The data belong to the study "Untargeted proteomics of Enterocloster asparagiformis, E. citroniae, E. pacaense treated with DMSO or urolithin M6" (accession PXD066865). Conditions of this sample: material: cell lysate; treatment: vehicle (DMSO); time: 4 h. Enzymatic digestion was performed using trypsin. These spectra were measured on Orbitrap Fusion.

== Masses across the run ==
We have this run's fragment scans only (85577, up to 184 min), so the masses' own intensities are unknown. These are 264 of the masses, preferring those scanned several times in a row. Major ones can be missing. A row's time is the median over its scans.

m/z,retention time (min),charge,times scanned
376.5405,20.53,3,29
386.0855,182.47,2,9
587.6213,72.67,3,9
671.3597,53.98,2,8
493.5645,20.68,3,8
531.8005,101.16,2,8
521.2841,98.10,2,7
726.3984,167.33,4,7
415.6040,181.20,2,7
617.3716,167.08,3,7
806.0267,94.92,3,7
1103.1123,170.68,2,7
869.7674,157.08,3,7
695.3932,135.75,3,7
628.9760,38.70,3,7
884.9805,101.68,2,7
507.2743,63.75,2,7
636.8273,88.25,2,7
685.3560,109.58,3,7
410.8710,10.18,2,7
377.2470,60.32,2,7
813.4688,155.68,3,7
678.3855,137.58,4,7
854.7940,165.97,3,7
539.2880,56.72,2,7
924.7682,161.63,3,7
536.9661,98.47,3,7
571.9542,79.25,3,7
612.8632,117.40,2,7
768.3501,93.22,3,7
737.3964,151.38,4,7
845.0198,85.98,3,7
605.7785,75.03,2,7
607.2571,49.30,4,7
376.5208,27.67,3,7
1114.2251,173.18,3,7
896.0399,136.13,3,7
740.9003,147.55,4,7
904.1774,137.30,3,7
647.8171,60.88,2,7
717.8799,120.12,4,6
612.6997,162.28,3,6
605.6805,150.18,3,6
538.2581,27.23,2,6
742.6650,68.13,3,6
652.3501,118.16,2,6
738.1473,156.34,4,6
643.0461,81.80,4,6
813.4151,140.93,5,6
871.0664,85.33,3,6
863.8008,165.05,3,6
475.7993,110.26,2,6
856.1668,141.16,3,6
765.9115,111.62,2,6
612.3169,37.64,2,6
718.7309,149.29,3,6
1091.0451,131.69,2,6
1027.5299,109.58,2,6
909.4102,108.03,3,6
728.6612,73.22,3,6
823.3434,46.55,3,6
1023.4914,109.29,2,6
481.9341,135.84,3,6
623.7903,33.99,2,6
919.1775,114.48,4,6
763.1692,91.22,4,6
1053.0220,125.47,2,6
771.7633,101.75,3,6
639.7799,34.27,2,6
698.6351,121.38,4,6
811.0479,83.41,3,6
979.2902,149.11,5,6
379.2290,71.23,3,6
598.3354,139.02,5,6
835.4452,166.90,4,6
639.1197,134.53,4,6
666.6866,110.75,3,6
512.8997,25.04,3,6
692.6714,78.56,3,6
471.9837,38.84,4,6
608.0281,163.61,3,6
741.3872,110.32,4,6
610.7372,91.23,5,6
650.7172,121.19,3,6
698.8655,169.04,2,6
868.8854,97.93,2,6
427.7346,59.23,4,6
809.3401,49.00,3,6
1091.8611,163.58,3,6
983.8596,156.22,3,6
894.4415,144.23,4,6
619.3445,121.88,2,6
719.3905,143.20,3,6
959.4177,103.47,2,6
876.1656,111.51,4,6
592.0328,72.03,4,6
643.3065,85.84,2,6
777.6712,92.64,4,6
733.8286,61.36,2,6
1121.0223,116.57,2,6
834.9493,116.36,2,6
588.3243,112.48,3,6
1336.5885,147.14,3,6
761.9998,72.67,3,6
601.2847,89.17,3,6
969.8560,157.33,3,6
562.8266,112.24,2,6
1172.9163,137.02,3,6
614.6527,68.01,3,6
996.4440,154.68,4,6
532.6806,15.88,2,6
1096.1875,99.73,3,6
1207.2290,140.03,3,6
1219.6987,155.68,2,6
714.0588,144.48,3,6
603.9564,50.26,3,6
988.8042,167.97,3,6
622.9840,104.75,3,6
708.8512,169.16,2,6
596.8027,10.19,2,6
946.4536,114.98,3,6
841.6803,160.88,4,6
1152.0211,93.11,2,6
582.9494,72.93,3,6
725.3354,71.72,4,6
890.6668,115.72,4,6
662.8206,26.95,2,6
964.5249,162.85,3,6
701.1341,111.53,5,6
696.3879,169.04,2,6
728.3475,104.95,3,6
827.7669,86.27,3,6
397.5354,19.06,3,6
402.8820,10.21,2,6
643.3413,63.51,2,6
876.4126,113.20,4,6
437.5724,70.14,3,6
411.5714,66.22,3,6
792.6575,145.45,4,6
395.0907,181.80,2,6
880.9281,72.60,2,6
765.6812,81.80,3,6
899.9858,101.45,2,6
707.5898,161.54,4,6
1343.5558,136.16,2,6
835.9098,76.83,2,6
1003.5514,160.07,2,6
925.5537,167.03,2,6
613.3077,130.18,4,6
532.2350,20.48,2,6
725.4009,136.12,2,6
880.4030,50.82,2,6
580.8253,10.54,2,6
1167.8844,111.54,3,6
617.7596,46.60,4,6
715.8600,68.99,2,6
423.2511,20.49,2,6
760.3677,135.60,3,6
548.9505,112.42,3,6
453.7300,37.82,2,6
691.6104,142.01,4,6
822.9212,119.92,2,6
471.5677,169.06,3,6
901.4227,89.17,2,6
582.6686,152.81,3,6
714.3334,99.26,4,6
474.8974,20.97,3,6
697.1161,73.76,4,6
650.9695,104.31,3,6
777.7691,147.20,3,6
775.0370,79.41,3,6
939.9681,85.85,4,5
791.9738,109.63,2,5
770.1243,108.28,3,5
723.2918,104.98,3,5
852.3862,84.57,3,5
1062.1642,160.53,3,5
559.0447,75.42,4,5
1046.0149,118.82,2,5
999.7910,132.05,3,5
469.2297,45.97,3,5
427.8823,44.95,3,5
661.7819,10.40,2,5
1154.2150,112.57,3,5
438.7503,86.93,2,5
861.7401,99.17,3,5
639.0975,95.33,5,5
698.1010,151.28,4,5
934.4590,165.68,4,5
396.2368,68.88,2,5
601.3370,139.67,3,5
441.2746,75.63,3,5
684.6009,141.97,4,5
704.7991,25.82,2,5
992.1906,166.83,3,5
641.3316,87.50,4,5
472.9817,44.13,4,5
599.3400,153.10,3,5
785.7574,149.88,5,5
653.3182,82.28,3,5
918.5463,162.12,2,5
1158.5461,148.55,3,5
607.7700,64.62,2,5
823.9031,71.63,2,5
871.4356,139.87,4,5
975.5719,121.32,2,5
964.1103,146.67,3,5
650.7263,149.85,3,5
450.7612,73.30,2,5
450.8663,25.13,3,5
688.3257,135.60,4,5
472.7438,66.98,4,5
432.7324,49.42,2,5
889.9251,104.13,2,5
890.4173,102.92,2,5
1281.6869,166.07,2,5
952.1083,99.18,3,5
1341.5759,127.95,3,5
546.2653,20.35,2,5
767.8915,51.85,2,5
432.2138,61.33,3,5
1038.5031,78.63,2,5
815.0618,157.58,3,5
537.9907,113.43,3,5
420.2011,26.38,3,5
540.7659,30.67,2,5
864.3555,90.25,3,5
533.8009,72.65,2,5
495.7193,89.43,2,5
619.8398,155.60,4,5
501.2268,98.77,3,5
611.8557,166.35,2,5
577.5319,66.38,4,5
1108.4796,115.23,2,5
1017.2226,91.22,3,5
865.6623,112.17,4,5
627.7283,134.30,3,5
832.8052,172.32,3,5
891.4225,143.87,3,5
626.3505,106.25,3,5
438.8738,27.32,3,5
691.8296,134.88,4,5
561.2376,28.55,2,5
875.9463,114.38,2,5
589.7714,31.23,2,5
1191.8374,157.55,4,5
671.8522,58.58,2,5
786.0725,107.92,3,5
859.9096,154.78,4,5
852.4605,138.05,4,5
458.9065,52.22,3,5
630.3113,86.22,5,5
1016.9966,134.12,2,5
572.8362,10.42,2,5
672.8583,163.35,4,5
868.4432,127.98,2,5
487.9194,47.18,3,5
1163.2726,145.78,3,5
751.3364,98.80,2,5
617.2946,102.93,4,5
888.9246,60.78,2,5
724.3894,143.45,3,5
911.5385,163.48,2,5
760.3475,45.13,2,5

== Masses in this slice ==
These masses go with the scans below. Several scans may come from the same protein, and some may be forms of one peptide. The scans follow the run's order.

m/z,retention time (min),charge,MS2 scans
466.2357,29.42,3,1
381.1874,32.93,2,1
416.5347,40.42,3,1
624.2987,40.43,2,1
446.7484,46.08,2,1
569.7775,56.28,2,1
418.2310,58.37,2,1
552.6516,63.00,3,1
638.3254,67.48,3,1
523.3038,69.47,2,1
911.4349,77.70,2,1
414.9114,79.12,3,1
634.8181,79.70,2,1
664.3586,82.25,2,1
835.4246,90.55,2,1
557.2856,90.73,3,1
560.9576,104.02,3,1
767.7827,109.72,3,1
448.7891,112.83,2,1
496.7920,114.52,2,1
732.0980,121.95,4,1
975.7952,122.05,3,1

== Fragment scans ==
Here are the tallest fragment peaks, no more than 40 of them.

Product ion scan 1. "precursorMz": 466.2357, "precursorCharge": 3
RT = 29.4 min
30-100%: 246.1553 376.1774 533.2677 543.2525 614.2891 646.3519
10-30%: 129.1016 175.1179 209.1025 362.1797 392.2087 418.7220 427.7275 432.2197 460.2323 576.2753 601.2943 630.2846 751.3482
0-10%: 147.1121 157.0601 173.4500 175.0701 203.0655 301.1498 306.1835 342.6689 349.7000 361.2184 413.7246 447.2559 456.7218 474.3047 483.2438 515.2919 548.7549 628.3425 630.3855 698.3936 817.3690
Candidate sequences:
  RSPSDAHLTGEAR	confident, 99%
Source protein: Oxidoreductase, aldo/keto reductase family protein (CLOSTASPAR_03011, C0D174, [Clostridium] asparagiforme)
Matched peaks: y1 175.1179 | y2 246.1553 | y4 432.2197 | y5 533.2677 | y6 646.3519 | y7(2+) 392.2087 | y8(2+) 427.7275 | b5 543.2525 | b6 614.2891 | b7 751.3482 | b7(2+) 376.1774 | b9(2+) 483.2438 | b11(2+) 576.2753 | y6-H2O 628.3425 | y8-H2O(2+) 418.7220 | parent-H2O(3+) 460.2323 | internal SD-CO 175.0701 | internal SD 203.0655 | internal AH 209.1025

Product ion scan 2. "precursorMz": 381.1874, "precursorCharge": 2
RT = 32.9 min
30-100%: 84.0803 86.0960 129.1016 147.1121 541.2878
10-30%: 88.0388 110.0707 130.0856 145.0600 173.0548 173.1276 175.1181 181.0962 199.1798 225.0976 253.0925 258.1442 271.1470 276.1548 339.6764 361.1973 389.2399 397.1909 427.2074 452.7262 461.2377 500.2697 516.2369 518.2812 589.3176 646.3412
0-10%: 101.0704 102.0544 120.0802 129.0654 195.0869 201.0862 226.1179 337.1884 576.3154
Candidate sequences:
  DAGELEK	leaning, 70%
  DGAELEK	doubtful, 25%
Source protein: AbgT family transporter (WMQ36_14495, A0ABV1D707, Enterocloster hominis), if the peptide is right
Matched peaks for the leading candidate: y1 147.1121 | y2 276.1548 | y3 389.2399 | y4 518.2812 | y6 646.3412 | y1-H2O 129.1016 | y1-NH3 130.0856 | y2-H2O 258.1442 | y4-H2O 500.2697 | a1 88.0388 | K-NH3 immonium 84.0803 | L/I immonium 86.0960 | E immonium 102.0544

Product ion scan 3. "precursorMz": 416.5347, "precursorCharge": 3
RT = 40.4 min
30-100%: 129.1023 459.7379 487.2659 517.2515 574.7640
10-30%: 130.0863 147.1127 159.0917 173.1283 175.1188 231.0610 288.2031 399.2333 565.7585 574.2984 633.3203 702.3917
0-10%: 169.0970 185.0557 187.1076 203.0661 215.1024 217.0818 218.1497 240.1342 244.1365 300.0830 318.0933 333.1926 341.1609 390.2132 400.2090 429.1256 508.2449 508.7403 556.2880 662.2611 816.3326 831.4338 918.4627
Candidate sequences:
  VDDSEKSPGWK	confident, 99%
Source protein: Proline--tRNA ligase (proS, C0CTE7, [Clostridium] asparagiforme)
Matched peaks: y1 147.1127 | y2 333.1926 | y3 390.2132 | y4 487.2659 | y4(2+) 244.1365 | y5 574.2984 | y6 702.3917 | y7 831.4338 | y8 918.4627 | y8(2+) 459.7379 | y9(2+) 517.2515 | y10(2+) 574.7640 | b2 215.1024 | y1-H2O 129.1023 | y1-NH3 130.0863 | y5-H2O 556.2880 | y9-H2O(2+) 508.2449 | y9-NH3(2+) 508.7403 | y10-H2O(2+) 565.7585 | a2 187.1076 | internal DS-H2O 185.0557 | internal DS 203.0661 | internal SE 217.0818 | internal DD 231.0610 | internal DDS-H2O 300.0830 | internal DDS 318.0933 | internal PGW 341.1609 | W immonium 159.0917

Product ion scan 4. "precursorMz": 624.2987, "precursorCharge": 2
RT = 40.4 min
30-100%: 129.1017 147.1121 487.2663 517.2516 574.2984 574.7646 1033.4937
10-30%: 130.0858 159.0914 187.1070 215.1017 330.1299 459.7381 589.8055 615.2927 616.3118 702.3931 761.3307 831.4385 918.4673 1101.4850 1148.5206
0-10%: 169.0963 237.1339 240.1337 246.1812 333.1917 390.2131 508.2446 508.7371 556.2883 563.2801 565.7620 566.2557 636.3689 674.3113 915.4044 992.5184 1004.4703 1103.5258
The same neutral mass as scan 3, in a different charge state and at about the same time. Recurring here: scan 3's y4, y5, y6, y7, y8, y8(2+), y9(2+) and y10(2+).
Candidate sequences:
  VDDSEKSPGWK	confident, 99%
Source protein: Proline--tRNA ligase (proS, C0CTE7, [Clostridium] asparagiforme)
Matched peaks: y1 147.1121 | y2 333.1917 | y3 390.2131 | y4 487.2663 | y5 574.2984 | y6 702.3931 | y7 831.4385 | y8 918.4673 | y8(2+) 459.7381 | y9 1033.4937 | y9(2+) 517.2516 | y10 1148.5206 | y10(2+) 574.7646 | b2 215.1017 | b3 330.1299 | b7 761.3307 | b9 915.4044 | b10 1101.4850 | y1-H2O 129.1017 | y1-NH3 130.0858 | y5-H2O 556.2883 | y9-H2O(2+) 508.2446 | y9-NH3(2+) 508.7371 | y10-H2O(2+) 565.7620 | y10-NH3(2+) 566.2557 | a2 187.1070 | parent-H2O(2+) 615.2927 | W immonium 159.0914

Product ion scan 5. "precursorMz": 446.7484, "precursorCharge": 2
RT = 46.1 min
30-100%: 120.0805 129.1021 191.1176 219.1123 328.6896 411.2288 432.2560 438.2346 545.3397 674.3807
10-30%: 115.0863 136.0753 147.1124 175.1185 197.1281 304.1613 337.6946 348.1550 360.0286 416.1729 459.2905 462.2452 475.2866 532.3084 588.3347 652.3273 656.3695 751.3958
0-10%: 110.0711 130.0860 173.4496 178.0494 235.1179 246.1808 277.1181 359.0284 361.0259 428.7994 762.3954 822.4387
Candidate sequences:
  AFELKER	confident, 99%
Source protein: Proline--tRNA ligase (proS, C0CTE7, [Clostridium] asparagiforme)
Matched peaks: y1 175.1185 | y2 304.1613 | y3 432.2560 | y4 545.3397 | y5 674.3807 | y5(2+) 337.6946 | y6(2+) 411.2288 | b2 219.1123 | b3 348.1550 | y5-H2O 656.3695 | y5-H2O(2+) 328.6896 | a2 191.1176 | parent-NH3(2+) 438.2346 | internal FE 277.1181 | F immonium 120.0805

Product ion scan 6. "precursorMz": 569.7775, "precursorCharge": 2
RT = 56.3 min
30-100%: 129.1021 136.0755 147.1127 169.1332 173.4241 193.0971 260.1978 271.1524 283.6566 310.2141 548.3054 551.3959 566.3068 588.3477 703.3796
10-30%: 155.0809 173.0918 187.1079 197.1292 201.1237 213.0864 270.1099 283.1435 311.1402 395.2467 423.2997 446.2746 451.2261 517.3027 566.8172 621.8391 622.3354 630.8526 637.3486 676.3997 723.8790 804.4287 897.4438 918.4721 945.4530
Candidate sequences:
  GYNTDAAGLTR	fairly confident, 95%
Source protein: Multifunctional fusion protein (aroK, A0ABV2FRG6, Enterocloster citroniae)
Matched peaks: y4 446.2746 | y6 588.3477 | y7 703.3796 | y8 804.4287 | y9 918.4721 | y9-NH3(2+) 451.2261 | a2 193.0971 | Y immonium 136.0755

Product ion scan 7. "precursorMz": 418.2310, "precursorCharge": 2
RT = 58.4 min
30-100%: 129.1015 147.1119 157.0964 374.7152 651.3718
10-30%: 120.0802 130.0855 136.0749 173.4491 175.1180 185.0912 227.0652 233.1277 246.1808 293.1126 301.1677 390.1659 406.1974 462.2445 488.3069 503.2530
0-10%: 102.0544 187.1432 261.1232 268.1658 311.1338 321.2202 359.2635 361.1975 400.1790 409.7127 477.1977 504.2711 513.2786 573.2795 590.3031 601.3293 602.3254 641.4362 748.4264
Candidate sequences:
  SPYEIVK	tentative, 50%
  SPYELVK	tentative, 50%
Source protein: Transcriptional regulator with XRE-family HTH domain (ABID13_003504, A0ABV2G0P1, Enterocloster citroniae)
Matched peaks for the leading candidate: y1 147.1119 | y2 246.1808 | y3 359.2635 | y4 488.3069 | y5 651.3718 | y6 748.4264 | y6(2+) 374.7152 | b2 185.0912 | b4 477.1977 | y1-H2O 129.1015 | y1-NH3 130.0855 | a2 157.0964 | parent-NH3(2+) 409.7127 | internal PY-CO 233.1277 | internal PY 261.1232 | internal YE 293.1126 | internal PYE 390.1659 | internal YEI 406.1974 | internal PYEI 503.2530 | E immonium 102.0544 | Y immonium 136.0749

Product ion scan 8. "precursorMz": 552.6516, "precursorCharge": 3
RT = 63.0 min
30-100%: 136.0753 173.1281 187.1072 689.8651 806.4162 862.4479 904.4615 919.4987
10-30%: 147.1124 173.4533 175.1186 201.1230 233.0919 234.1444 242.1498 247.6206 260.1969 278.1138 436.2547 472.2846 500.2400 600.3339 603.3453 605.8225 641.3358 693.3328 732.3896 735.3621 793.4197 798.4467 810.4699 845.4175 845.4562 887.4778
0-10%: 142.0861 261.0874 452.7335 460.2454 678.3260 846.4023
Candidate sequences:
  KTEIQPLLEDGGKVK at M+1	confident, 99%
Source protein: Transcriptional regulator with XRE-family HTH domain (ABID13_003504, A0ABV2G0P1, Enterocloster citroniae)
Matched peaks: y1 147.1124 | y6 603.3453 | y7 732.3896 | b5 600.3339 | b7 810.4699 | b12(2+) 641.3358

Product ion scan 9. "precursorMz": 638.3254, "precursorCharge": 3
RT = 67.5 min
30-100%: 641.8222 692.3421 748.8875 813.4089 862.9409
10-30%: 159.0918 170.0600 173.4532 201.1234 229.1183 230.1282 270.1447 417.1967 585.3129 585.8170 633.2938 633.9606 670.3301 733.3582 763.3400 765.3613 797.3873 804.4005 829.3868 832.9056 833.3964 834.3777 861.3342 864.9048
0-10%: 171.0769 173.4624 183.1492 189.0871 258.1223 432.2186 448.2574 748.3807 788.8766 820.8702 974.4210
Candidate sequences:
  STVEITPEAEREGEPIR	fairly confident, 90%
Source protein: Transglutaminase-like protein (CLOSTASPAR_04257, C0D4R1, [Clostridium] asparagiforme)
Matched peaks: y11(2+) 641.8222 | y12(2+) 692.3421 | y13(2+) 748.8875 | y14(2+) 813.4089 | y15(2+) 862.9409 | b2 189.0871 | b4 417.1967 | y14-H2O(2+) 804.4005 | b2-H2O 171.0769 | b3-H2O 270.1447 | internal TV 201.1234 | internal VE 229.1183

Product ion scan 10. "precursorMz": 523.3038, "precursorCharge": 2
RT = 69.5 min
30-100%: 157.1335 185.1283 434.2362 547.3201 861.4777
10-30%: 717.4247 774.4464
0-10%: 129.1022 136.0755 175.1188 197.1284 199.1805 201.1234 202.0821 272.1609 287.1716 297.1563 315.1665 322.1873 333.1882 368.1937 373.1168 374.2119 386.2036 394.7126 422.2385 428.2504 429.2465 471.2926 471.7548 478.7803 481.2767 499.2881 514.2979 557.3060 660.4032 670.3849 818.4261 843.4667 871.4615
Candidate sequences:
  ALSGGLITSAR	confident, 99%
Source protein: Oxidoreductase, aldo/keto reductase family protein (CLOSTASPAR_03011, C0D174, [Clostridium] asparagiforme)
Matched peaks: y1 175.1188 | y3 333.1882 | y4 434.2362 | y5 547.3201 | y6 660.4032 | y7 717.4247 | y8 774.4464 | y9 861.4777 | b2 185.1283 | b3 272.1609 | b5 386.2036 | b6 499.2881 | y9-H2O 843.4667 | y9-H2O(2+) 422.2385 | y10-H2O(2+) 478.7803 | b5-H2O 368.1937 | b6-H2O 481.2767 | a2 157.1335 | a6 471.2926 | parent-H2O(2+) 514.2979 | internal LS 201.1234 | internal SGG 202.0821 | internal LSGG 315.1665

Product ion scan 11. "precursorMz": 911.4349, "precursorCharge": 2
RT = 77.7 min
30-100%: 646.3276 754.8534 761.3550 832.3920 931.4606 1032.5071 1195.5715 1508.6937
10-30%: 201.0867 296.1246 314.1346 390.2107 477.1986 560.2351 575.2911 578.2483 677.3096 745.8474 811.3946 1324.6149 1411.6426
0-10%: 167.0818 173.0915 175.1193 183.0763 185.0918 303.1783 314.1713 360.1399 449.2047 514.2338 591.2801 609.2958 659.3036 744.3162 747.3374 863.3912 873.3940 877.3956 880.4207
Candidate sequences:
  EALPSEYTVADAGQSQR	confident, 99%
Source protein: Transglutaminase-like protein (CLOSTASPAR_04257, C0D4R1, [Clostridium] asparagiforme)
Matched peaks: y1 175.1193 | y2 303.1783 | y3 390.2107 | y5 575.2911 | y6 646.3276 | y7 761.3550 | y8 832.3920 | y9 931.4606 | y10 1032.5071 | y11 1195.5715 | y12 1324.6149 | y13 1411.6426 | y14 1508.6937 | y14(2+) 754.8534 | y15(2+) 811.3946 | b2 201.0867 | b3 314.1713 | y14-H2O(2+) 745.8474 | b2-H2O 183.0763 | b8-H2O 873.3940 | a2 173.0915 | internal PS-H2O 167.0818 | internal PS 185.0918 | internal PSE-H2O 296.1246 | internal PSE 314.1346 | internal PSEY 477.1986 | internal PSEYT 578.2483

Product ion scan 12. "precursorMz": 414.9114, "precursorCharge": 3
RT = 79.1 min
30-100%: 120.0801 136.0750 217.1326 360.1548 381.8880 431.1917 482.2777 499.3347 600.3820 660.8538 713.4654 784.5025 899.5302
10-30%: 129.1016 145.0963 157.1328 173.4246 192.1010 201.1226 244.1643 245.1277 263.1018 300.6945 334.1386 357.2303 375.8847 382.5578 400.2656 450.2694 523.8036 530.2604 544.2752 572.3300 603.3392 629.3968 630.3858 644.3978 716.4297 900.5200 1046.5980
Candidate sequences:
  VPFDALTVRPK	confident, 99%
Source protein: Transcriptional regulator with XRE-family HTH domain (ABID13_003504, A0ABV2G0P1, Enterocloster citroniae)
Matched peaks: y2 244.1643 | y3 400.2656 | y4 499.3347 | y5 600.3820 | y5(2+) 300.6945 | y6 713.4654 | y7 784.5025 | y8 899.5302 | y8(2+) 450.2694 | y9 1046.5980 | y9(2+) 523.8036 | y10(2+) 572.3300 | y10(3+) 381.8880 | b5 530.2604 | y1-H2O 129.1016 | internal TV 201.1226 | internal PF-CO 217.1326 | internal PF 245.1277 | internal FD 263.1018 | internal FDA 334.1386 | internal PFD 360.1548 | internal PFDA 431.1917 | internal PFDAL 544.2752 | F immonium 120.0801

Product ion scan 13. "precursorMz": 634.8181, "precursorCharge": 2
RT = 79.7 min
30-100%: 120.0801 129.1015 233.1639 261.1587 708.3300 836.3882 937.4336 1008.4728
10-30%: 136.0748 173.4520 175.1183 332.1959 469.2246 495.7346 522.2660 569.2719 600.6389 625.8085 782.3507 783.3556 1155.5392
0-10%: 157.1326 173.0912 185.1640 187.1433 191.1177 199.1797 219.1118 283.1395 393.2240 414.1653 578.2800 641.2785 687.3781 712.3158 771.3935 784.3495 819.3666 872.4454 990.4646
Candidate sequences:
  IFATQGEEAFR	confident, 99%
Source protein: Multifunctional fusion protein (aroK, A0ABV2FRG6, Enterocloster citroniae)
Matched peaks: y1 175.1183 | y3 393.2240 | y4 522.2660 | y6 708.3300 | y7 836.3882 | y8 937.4336 | y8(2+) 469.2246 | y9 1008.4728 | y10 1155.5392 | y10(2+) 578.2800 | b2 261.1587 | b3 332.1959 | y7-NH3 819.3666 | y9-H2O 990.4646 | y9-H2O(2+) 495.7346 | y10-H2O(2+) 569.2719 | a2 233.1639 | parent-H2O(2+) 625.8085 | internal AT 173.0912 | internal FA-CO 191.1177 | internal FA 219.1118 | F immonium 120.0801

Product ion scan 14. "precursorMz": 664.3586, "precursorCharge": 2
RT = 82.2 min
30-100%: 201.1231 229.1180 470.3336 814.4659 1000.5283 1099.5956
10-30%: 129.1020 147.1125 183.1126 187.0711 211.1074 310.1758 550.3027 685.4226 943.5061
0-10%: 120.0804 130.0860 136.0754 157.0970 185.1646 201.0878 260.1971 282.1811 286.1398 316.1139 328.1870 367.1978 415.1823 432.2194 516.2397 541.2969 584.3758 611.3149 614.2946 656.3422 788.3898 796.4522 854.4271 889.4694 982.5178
Candidate sequences:
  EVVGEETNPLLK	confident, 99%
Source protein: Transglutaminase-like protein (CLOSTASPAR_04257, C0D4R1, [Clostridium] asparagiforme)
Matched peaks: y1 147.1125 | y2 260.1971 | y4 470.3336 | y5 584.3758 | y6 685.4226 | y7 814.4659 | y8 943.5061 | y9 1000.5283 | y10 1099.5956 | y10(2+) 550.3027 | b2 229.1180 | b3 328.1870 | y1-H2O 129.1020 | y1-NH3 130.0860 | y7-H2O 796.4522 | y9-H2O 982.5178 | y10-H2O(2+) 541.2969 | b2-H2O 211.1074 | b3-H2O 310.1758 | b4-H2O 367.1978 | a2 201.1231 | internal VG 157.0970 | internal GE 187.0711 | internal VGE 286.1398 | internal GEE 316.1139 | internal VGEE 415.1823

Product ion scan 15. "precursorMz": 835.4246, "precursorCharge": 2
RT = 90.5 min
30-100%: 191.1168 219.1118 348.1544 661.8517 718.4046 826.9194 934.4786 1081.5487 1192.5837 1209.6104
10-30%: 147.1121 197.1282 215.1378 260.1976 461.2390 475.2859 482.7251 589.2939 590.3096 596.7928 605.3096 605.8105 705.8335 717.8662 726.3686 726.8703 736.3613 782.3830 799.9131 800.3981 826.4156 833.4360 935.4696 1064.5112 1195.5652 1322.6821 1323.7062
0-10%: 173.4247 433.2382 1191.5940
Candidate sequences:
  AFEIQFTDKDNTLK	confident, 99%
Source protein: Proline--tRNA ligase (proS, C0CTE7, [Clostridium] asparagiforme)
Matched peaks: y1 147.1121 | y2 260.1976 | y4 475.2859 | y5 590.3096 | y6 718.4046 | y7 833.4360 | y8 934.4786 | y9 1081.5487 | y10 1209.6104 | y10(2+) 605.3096 | y11 1322.6821 | y11(2+) 661.8517 | y12(2+) 726.3686 | y13(2+) 799.9131 | b2 219.1118 | b3 348.1544 | b4 461.2390 | b5 589.2939 | b6 736.3613 | b10 1195.5652 | b12(2+) 705.8335 | y9-NH3 1064.5112 | y10-H2O 1191.5940 | y10-NH3 1192.5837 | y10-NH3(2+) 596.7928 | y12-NH3(2+) 717.8662 | a2 191.1168 | parent-H2O(2+) 826.4156 | parent-NH3(2+) 826.9194 | internal TL-H2O 197.1282 | internal TL 215.1378 | y10(2+)+i 605.8105 | y12(2+)+i 726.8703

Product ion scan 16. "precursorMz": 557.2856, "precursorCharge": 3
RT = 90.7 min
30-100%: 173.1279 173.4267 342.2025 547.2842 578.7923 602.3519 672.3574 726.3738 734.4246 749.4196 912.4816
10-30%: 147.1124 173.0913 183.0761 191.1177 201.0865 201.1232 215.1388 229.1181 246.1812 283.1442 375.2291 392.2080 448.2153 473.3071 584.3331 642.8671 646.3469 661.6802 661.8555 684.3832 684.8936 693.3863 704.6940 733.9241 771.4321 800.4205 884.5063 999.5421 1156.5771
Same neutral mass as scan 15, in a different charge state and at about the same time. Recurring here: that scan's y1, y11(2+) and y12(2+).
Candidate sequences:
  AFEIQFTDKDNTLK	tentative, 60%
Source protein: Proline--tRNA ligase (proS, C0CTE7, [Clostridium] asparagiforme), if the peptide is right
Matched peaks: y1 147.1124 | y11(2+) 661.8555 | y12(2+) 726.3738 | a2 191.1177
Apparently also in the isolation window: EAYFENIVK/2 at m/z 556.78, with b2 201.0865 | y2 246.1812 | y4 473.3071 | y5 602.3519 | y6 749.4196 | y7 912.4816

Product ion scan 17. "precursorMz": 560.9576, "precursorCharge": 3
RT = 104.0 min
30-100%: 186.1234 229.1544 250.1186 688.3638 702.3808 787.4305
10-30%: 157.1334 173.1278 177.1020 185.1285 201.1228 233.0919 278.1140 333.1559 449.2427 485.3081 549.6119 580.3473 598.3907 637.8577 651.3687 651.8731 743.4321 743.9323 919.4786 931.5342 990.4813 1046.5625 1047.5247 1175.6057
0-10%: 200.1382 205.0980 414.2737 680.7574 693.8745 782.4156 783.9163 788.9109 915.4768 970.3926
Candidate sequences:
  NYEDYREILAGKPL	confident, 99%
Source protein: Oxidoreductase, aldo/keto reductase family protein (CLOSTASPAR_03011, C0D174, [Clostridium] asparagiforme)
Matched peaks: y2 229.1544 | y4 414.2737 | y5 485.3081 | y6 598.3907 | y10(2+) 580.3473 | y11(2+) 637.8577 | y12(2+) 702.3808 | y13(2+) 783.9163 | b2 278.1140 | b7 970.3926 | y12-NH3(2+) 693.8745 | a2 250.1186

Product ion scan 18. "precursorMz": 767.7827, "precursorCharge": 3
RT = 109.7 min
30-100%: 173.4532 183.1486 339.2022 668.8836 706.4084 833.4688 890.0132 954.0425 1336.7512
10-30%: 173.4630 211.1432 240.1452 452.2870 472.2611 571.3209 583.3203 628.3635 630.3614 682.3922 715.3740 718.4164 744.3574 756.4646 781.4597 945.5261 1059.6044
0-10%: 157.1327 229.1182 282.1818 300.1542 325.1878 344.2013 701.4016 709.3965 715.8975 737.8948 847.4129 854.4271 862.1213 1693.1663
Candidate sequences:
  IAPIQIMVVPVQQQKPGVLDK	fairly confident, 90%
Source protein: Proline--tRNA ligase (proS, C0CTE7, [Clostridium] asparagiforme)
Matched peaks: y6 628.3635 | y7 756.4646 | y12 1336.7512 | y12(2+) 668.8836 | y13(2+) 718.4164 | y15(2+) 833.4688 | y16(2+) 890.0132 | y17(2+) 954.0425 | y19(3+) 706.4084 | b3 282.1818 | y17-NH3(2+) 945.5261 | a2 157.1327 | internal PI-CO 183.1486 | internal PI 211.1432 | internal LD 229.1182 | internal PVQ 325.1878 | internal PIQ 339.2022 | internal IMV 344.2013 | internal PIQI 452.2870 | internal QIMV 472.2611 | internal PIQIMV 682.3922 | internal PVQQQK 709.3965

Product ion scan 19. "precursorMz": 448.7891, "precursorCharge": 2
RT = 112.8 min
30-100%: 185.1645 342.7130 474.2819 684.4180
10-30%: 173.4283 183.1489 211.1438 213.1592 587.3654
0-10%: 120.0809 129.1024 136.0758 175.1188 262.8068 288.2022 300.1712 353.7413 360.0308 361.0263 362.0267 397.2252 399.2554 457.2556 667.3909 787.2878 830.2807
Candidate sequences:
  VLPLWLR	confident, 99%
Source protein: Uncharacterized protein (CLOSTASPAR_04995, C0D6U8, [Clostridium] asparagiforme)
Matched peaks: y1 175.1188 | y2 288.2022 | y3 474.2819 | y4 587.3654 | y5 684.4180 | y5(2+) 342.7130 | y6(2+) 399.2554 | b2 213.1592 | y3-NH3 457.2556 | y5-NH3 667.3909 | a2 185.1645 | internal LP-CO 183.1489 | internal LP 211.1438 | internal LW 300.1712 | internal PLW 397.2252

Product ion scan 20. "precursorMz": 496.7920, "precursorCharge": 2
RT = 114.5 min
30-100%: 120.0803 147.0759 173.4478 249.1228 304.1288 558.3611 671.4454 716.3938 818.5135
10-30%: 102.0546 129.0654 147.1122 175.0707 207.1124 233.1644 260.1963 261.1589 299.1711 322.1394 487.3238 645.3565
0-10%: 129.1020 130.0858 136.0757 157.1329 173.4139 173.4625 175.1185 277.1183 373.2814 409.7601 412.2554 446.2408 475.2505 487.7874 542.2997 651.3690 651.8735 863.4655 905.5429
Candidate sequences:
  SSFLANILK	confident, 99%
Source protein: Transglutaminase-like protein (CLOSTASPAR_04257, C0D4R1, [Clostridium] asparagiforme)
Matched peaks: y1 147.1122 | y2 260.1963 | y3 373.2814 | y4 487.3238 | y5 558.3611 | y6 671.4454 | y7 818.5135 | y7(2+) 409.7601 | y8 905.5429 | b2 175.0707 | b3 322.1394 | y1-H2O 129.1020 | y1-NH3 130.0858 | b3-H2O 304.1288 | a2 147.0759 | parent-H2O(2+) 487.7874 | internal FL-CO 233.1644 | internal FL 261.1589 | internal LAN 299.1711 | internal LANI 412.2554 | internal FLAN 446.2408 | F immonium 120.0803

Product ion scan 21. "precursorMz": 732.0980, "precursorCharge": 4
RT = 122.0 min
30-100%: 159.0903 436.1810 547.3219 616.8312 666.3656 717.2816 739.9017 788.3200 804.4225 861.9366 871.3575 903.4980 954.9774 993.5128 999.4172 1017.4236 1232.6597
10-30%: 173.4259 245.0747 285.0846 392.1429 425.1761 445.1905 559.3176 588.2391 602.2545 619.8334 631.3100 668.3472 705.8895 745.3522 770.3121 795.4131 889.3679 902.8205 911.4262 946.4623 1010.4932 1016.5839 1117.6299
Candidate sequences:
  DAHTYEATQWDEFVDTINNKPGFVK	confident, 99%
Source protein: Proline--tRNA ligase (proS, C0CTE7, [Clostridium] asparagiforme)
Matched peaks: y5 547.3219 | y8 903.4980 | y9 1016.5839 | y10 1117.6299 | y10(2+) 559.3176 | y11 1232.6597 | y11(2+) 616.8312 | y12(2+) 666.3656 | y13(2+) 739.9017 | y14(2+) 804.4225 | y15(2+) 861.9366 | y16(2+) 954.9774 | b4 425.1761 | b5 588.2391 | b6 717.2816 | b7 788.3200 | b8 889.3679 | b8(2+) 445.1905 | b9 1017.4236 | b10(2+) 602.2545 | y14-H2O(2+) 795.4131 | y16-NH3(2+) 946.4623 | y17-NH3(2+) 1010.4932 | b7-H2O 770.3121 | b8-H2O 871.3575 | b8-H2O(2+) 436.1810 | b9-H2O 999.4172 | internal DE 245.0747 | internal DEF 392.1429 | W immonium 159.0903

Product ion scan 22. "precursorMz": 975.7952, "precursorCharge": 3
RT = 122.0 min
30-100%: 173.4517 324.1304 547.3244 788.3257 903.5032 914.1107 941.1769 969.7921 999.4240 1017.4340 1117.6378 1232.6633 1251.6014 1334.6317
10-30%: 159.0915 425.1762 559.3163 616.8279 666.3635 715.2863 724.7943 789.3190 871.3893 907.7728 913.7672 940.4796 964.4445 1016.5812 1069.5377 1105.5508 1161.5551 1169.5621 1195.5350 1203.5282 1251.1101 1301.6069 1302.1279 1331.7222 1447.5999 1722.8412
Same neutral mass as scan 21, at another charge and at about the same time. Shared peaks include scan 21's y5, y8, y9, y10, y10(2+), y11, y11(2+) and y12(2+).
Candidate sequences:
  DAHTYEATQWDEFVDTINNKPGFVK	confident, 99%
Source protein: Proline--tRNA ligase (proS, C0CTE7, [Clostridium] asparagiforme)
Matched peaks: y5 547.3244 | y8 903.5032 | y9 1016.5812 | y10 1117.6378 | y10(2+) 559.3163 | y11 1232.6633 | y11(2+) 616.8279 | y12 1331.7222 | y12(2+) 666.3635 | y15 1722.8412 | y18(2+) 1069.5377 | y20(2+) 1169.5621 | y21(2+) 1251.1101 | y22(2+) 1301.6069 | y23(3+) 913.7672 | b3 324.1304 | b4 425.1762 | b7 788.3257 | b9 1017.4340 | b10 1203.5282 | b12 1447.5999 | b9-H2O 999.4240 | b12-H2O(2+) 715.2863 | b13-NH3(2+) 789.3190 | parent-H2O(3+) 969.7921 | W immonium 159.0915 | y21(2+)+i 1251.6014

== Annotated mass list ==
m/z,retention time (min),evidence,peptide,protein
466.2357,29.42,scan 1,RSPSDAHLTGEAR,"Oxidoreductase, aldo/keto reductase family protein (C0D174)"
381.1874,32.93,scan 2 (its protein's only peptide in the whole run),DAGELEK (uncertain),"AbgT family transporter (A0ABV1D707), if the peptide is right (rests on one peptide)"
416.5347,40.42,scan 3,VDDSEKSPGWK,proS
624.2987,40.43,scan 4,VDDSEKSPGWK,proS
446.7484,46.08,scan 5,AFELKER,proS
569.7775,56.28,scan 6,GYNTDAAGLTR,aroK
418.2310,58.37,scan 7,SPYEIVK (I or L uncertain),Transcriptional regulator with XRE-family HTH domain (A0ABV2G0P1)
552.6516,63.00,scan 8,KTEIQPLLEDGGKVK at M+1,Transcriptional regulator with XRE-family HTH domain (A0ABV2G0P1)
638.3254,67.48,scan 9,STVEITPEAEREGEPIR,Transglutaminase-like protein (C0D4R1)
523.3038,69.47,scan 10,ALSGGLITSAR,"Oxidoreductase, aldo/keto reductase family protein (C0D174)"
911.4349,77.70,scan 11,EALPSEYTVADAGQSQR,Transglutaminase-like protein (C0D4R1)
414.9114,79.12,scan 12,VPFDALTVRPK,Transcriptional regulator with XRE-family HTH domain (A0ABV2G0P1)
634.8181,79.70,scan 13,IFATQGEEAFR,aroK
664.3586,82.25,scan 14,EVVGEETNPLLK,Transglutaminase-like protein (C0D4R1)
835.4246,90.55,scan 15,AFEIQFTDKDNTLK,proS
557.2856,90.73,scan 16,AFEIQFTDKDNTLK (uncertain),"proS, if the peptide is right"
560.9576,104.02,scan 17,NYEDYREILAGKPL,"Oxidoreductase, aldo/keto reductase family protein (C0D174)"
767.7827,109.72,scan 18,IAPIQIMVVPVQQQKPGVLDK,proS
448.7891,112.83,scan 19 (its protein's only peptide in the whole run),VLPLWLR,Uncharacterized protein (C0D6U8) (rests on one peptide)
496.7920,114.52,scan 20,SSFLANILK,Transglutaminase-like protein (C0D4R1)
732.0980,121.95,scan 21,DAHTYEATQWDEFVDTINNKPGFVK,proS
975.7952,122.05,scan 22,DAHTYEATQWDEFVDTINNKPGFVK,proS

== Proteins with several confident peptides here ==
- Scans 1, 10 and 17: 3 peptides of Oxidoreductase, aldo/keto reductase family protein (CLOSTASPAR_03011, C0D174, [Clostridium] asparagiforme). These scans cover residues 189-199, 283-295 and 327-340 of its 340 residues.
- Scans 3, 4, 5, 15, 18, 21 and 22: 5 peptides of Proline--tRNA ligase (proS, C0CTE7, [Clostridium] asparagiforme). These scans cover residues 263-276, 309-336, 346-356 and 423-447 of its 499 residues. Scan 16 may belong here too.
- Scans 6 and 13: 2 peptides of Multifunctional fusion protein (aroK, A0ABV2FRG6, Enterocloster citroniae). These scans cover residues 112-122 and 350-360 of its 473 residues.
- Scans 7, 8 and 12: 3 peptides of Transcriptional regulator with XRE-family HTH domain (ABID13_003504, A0ABV2G0P1, Enterocloster citroniae). These scans cover residues 61-93 of its 183 residues.
- Scans 9, 11, 14 and 20: 4 peptides of Transglutaminase-like protein (CLOSTASPAR_04257, C0D4R1, [Clostridium] asparagiforme). These scans cover residues 122-130, 176-192, 218-234 and 313-324 of its 493 residues.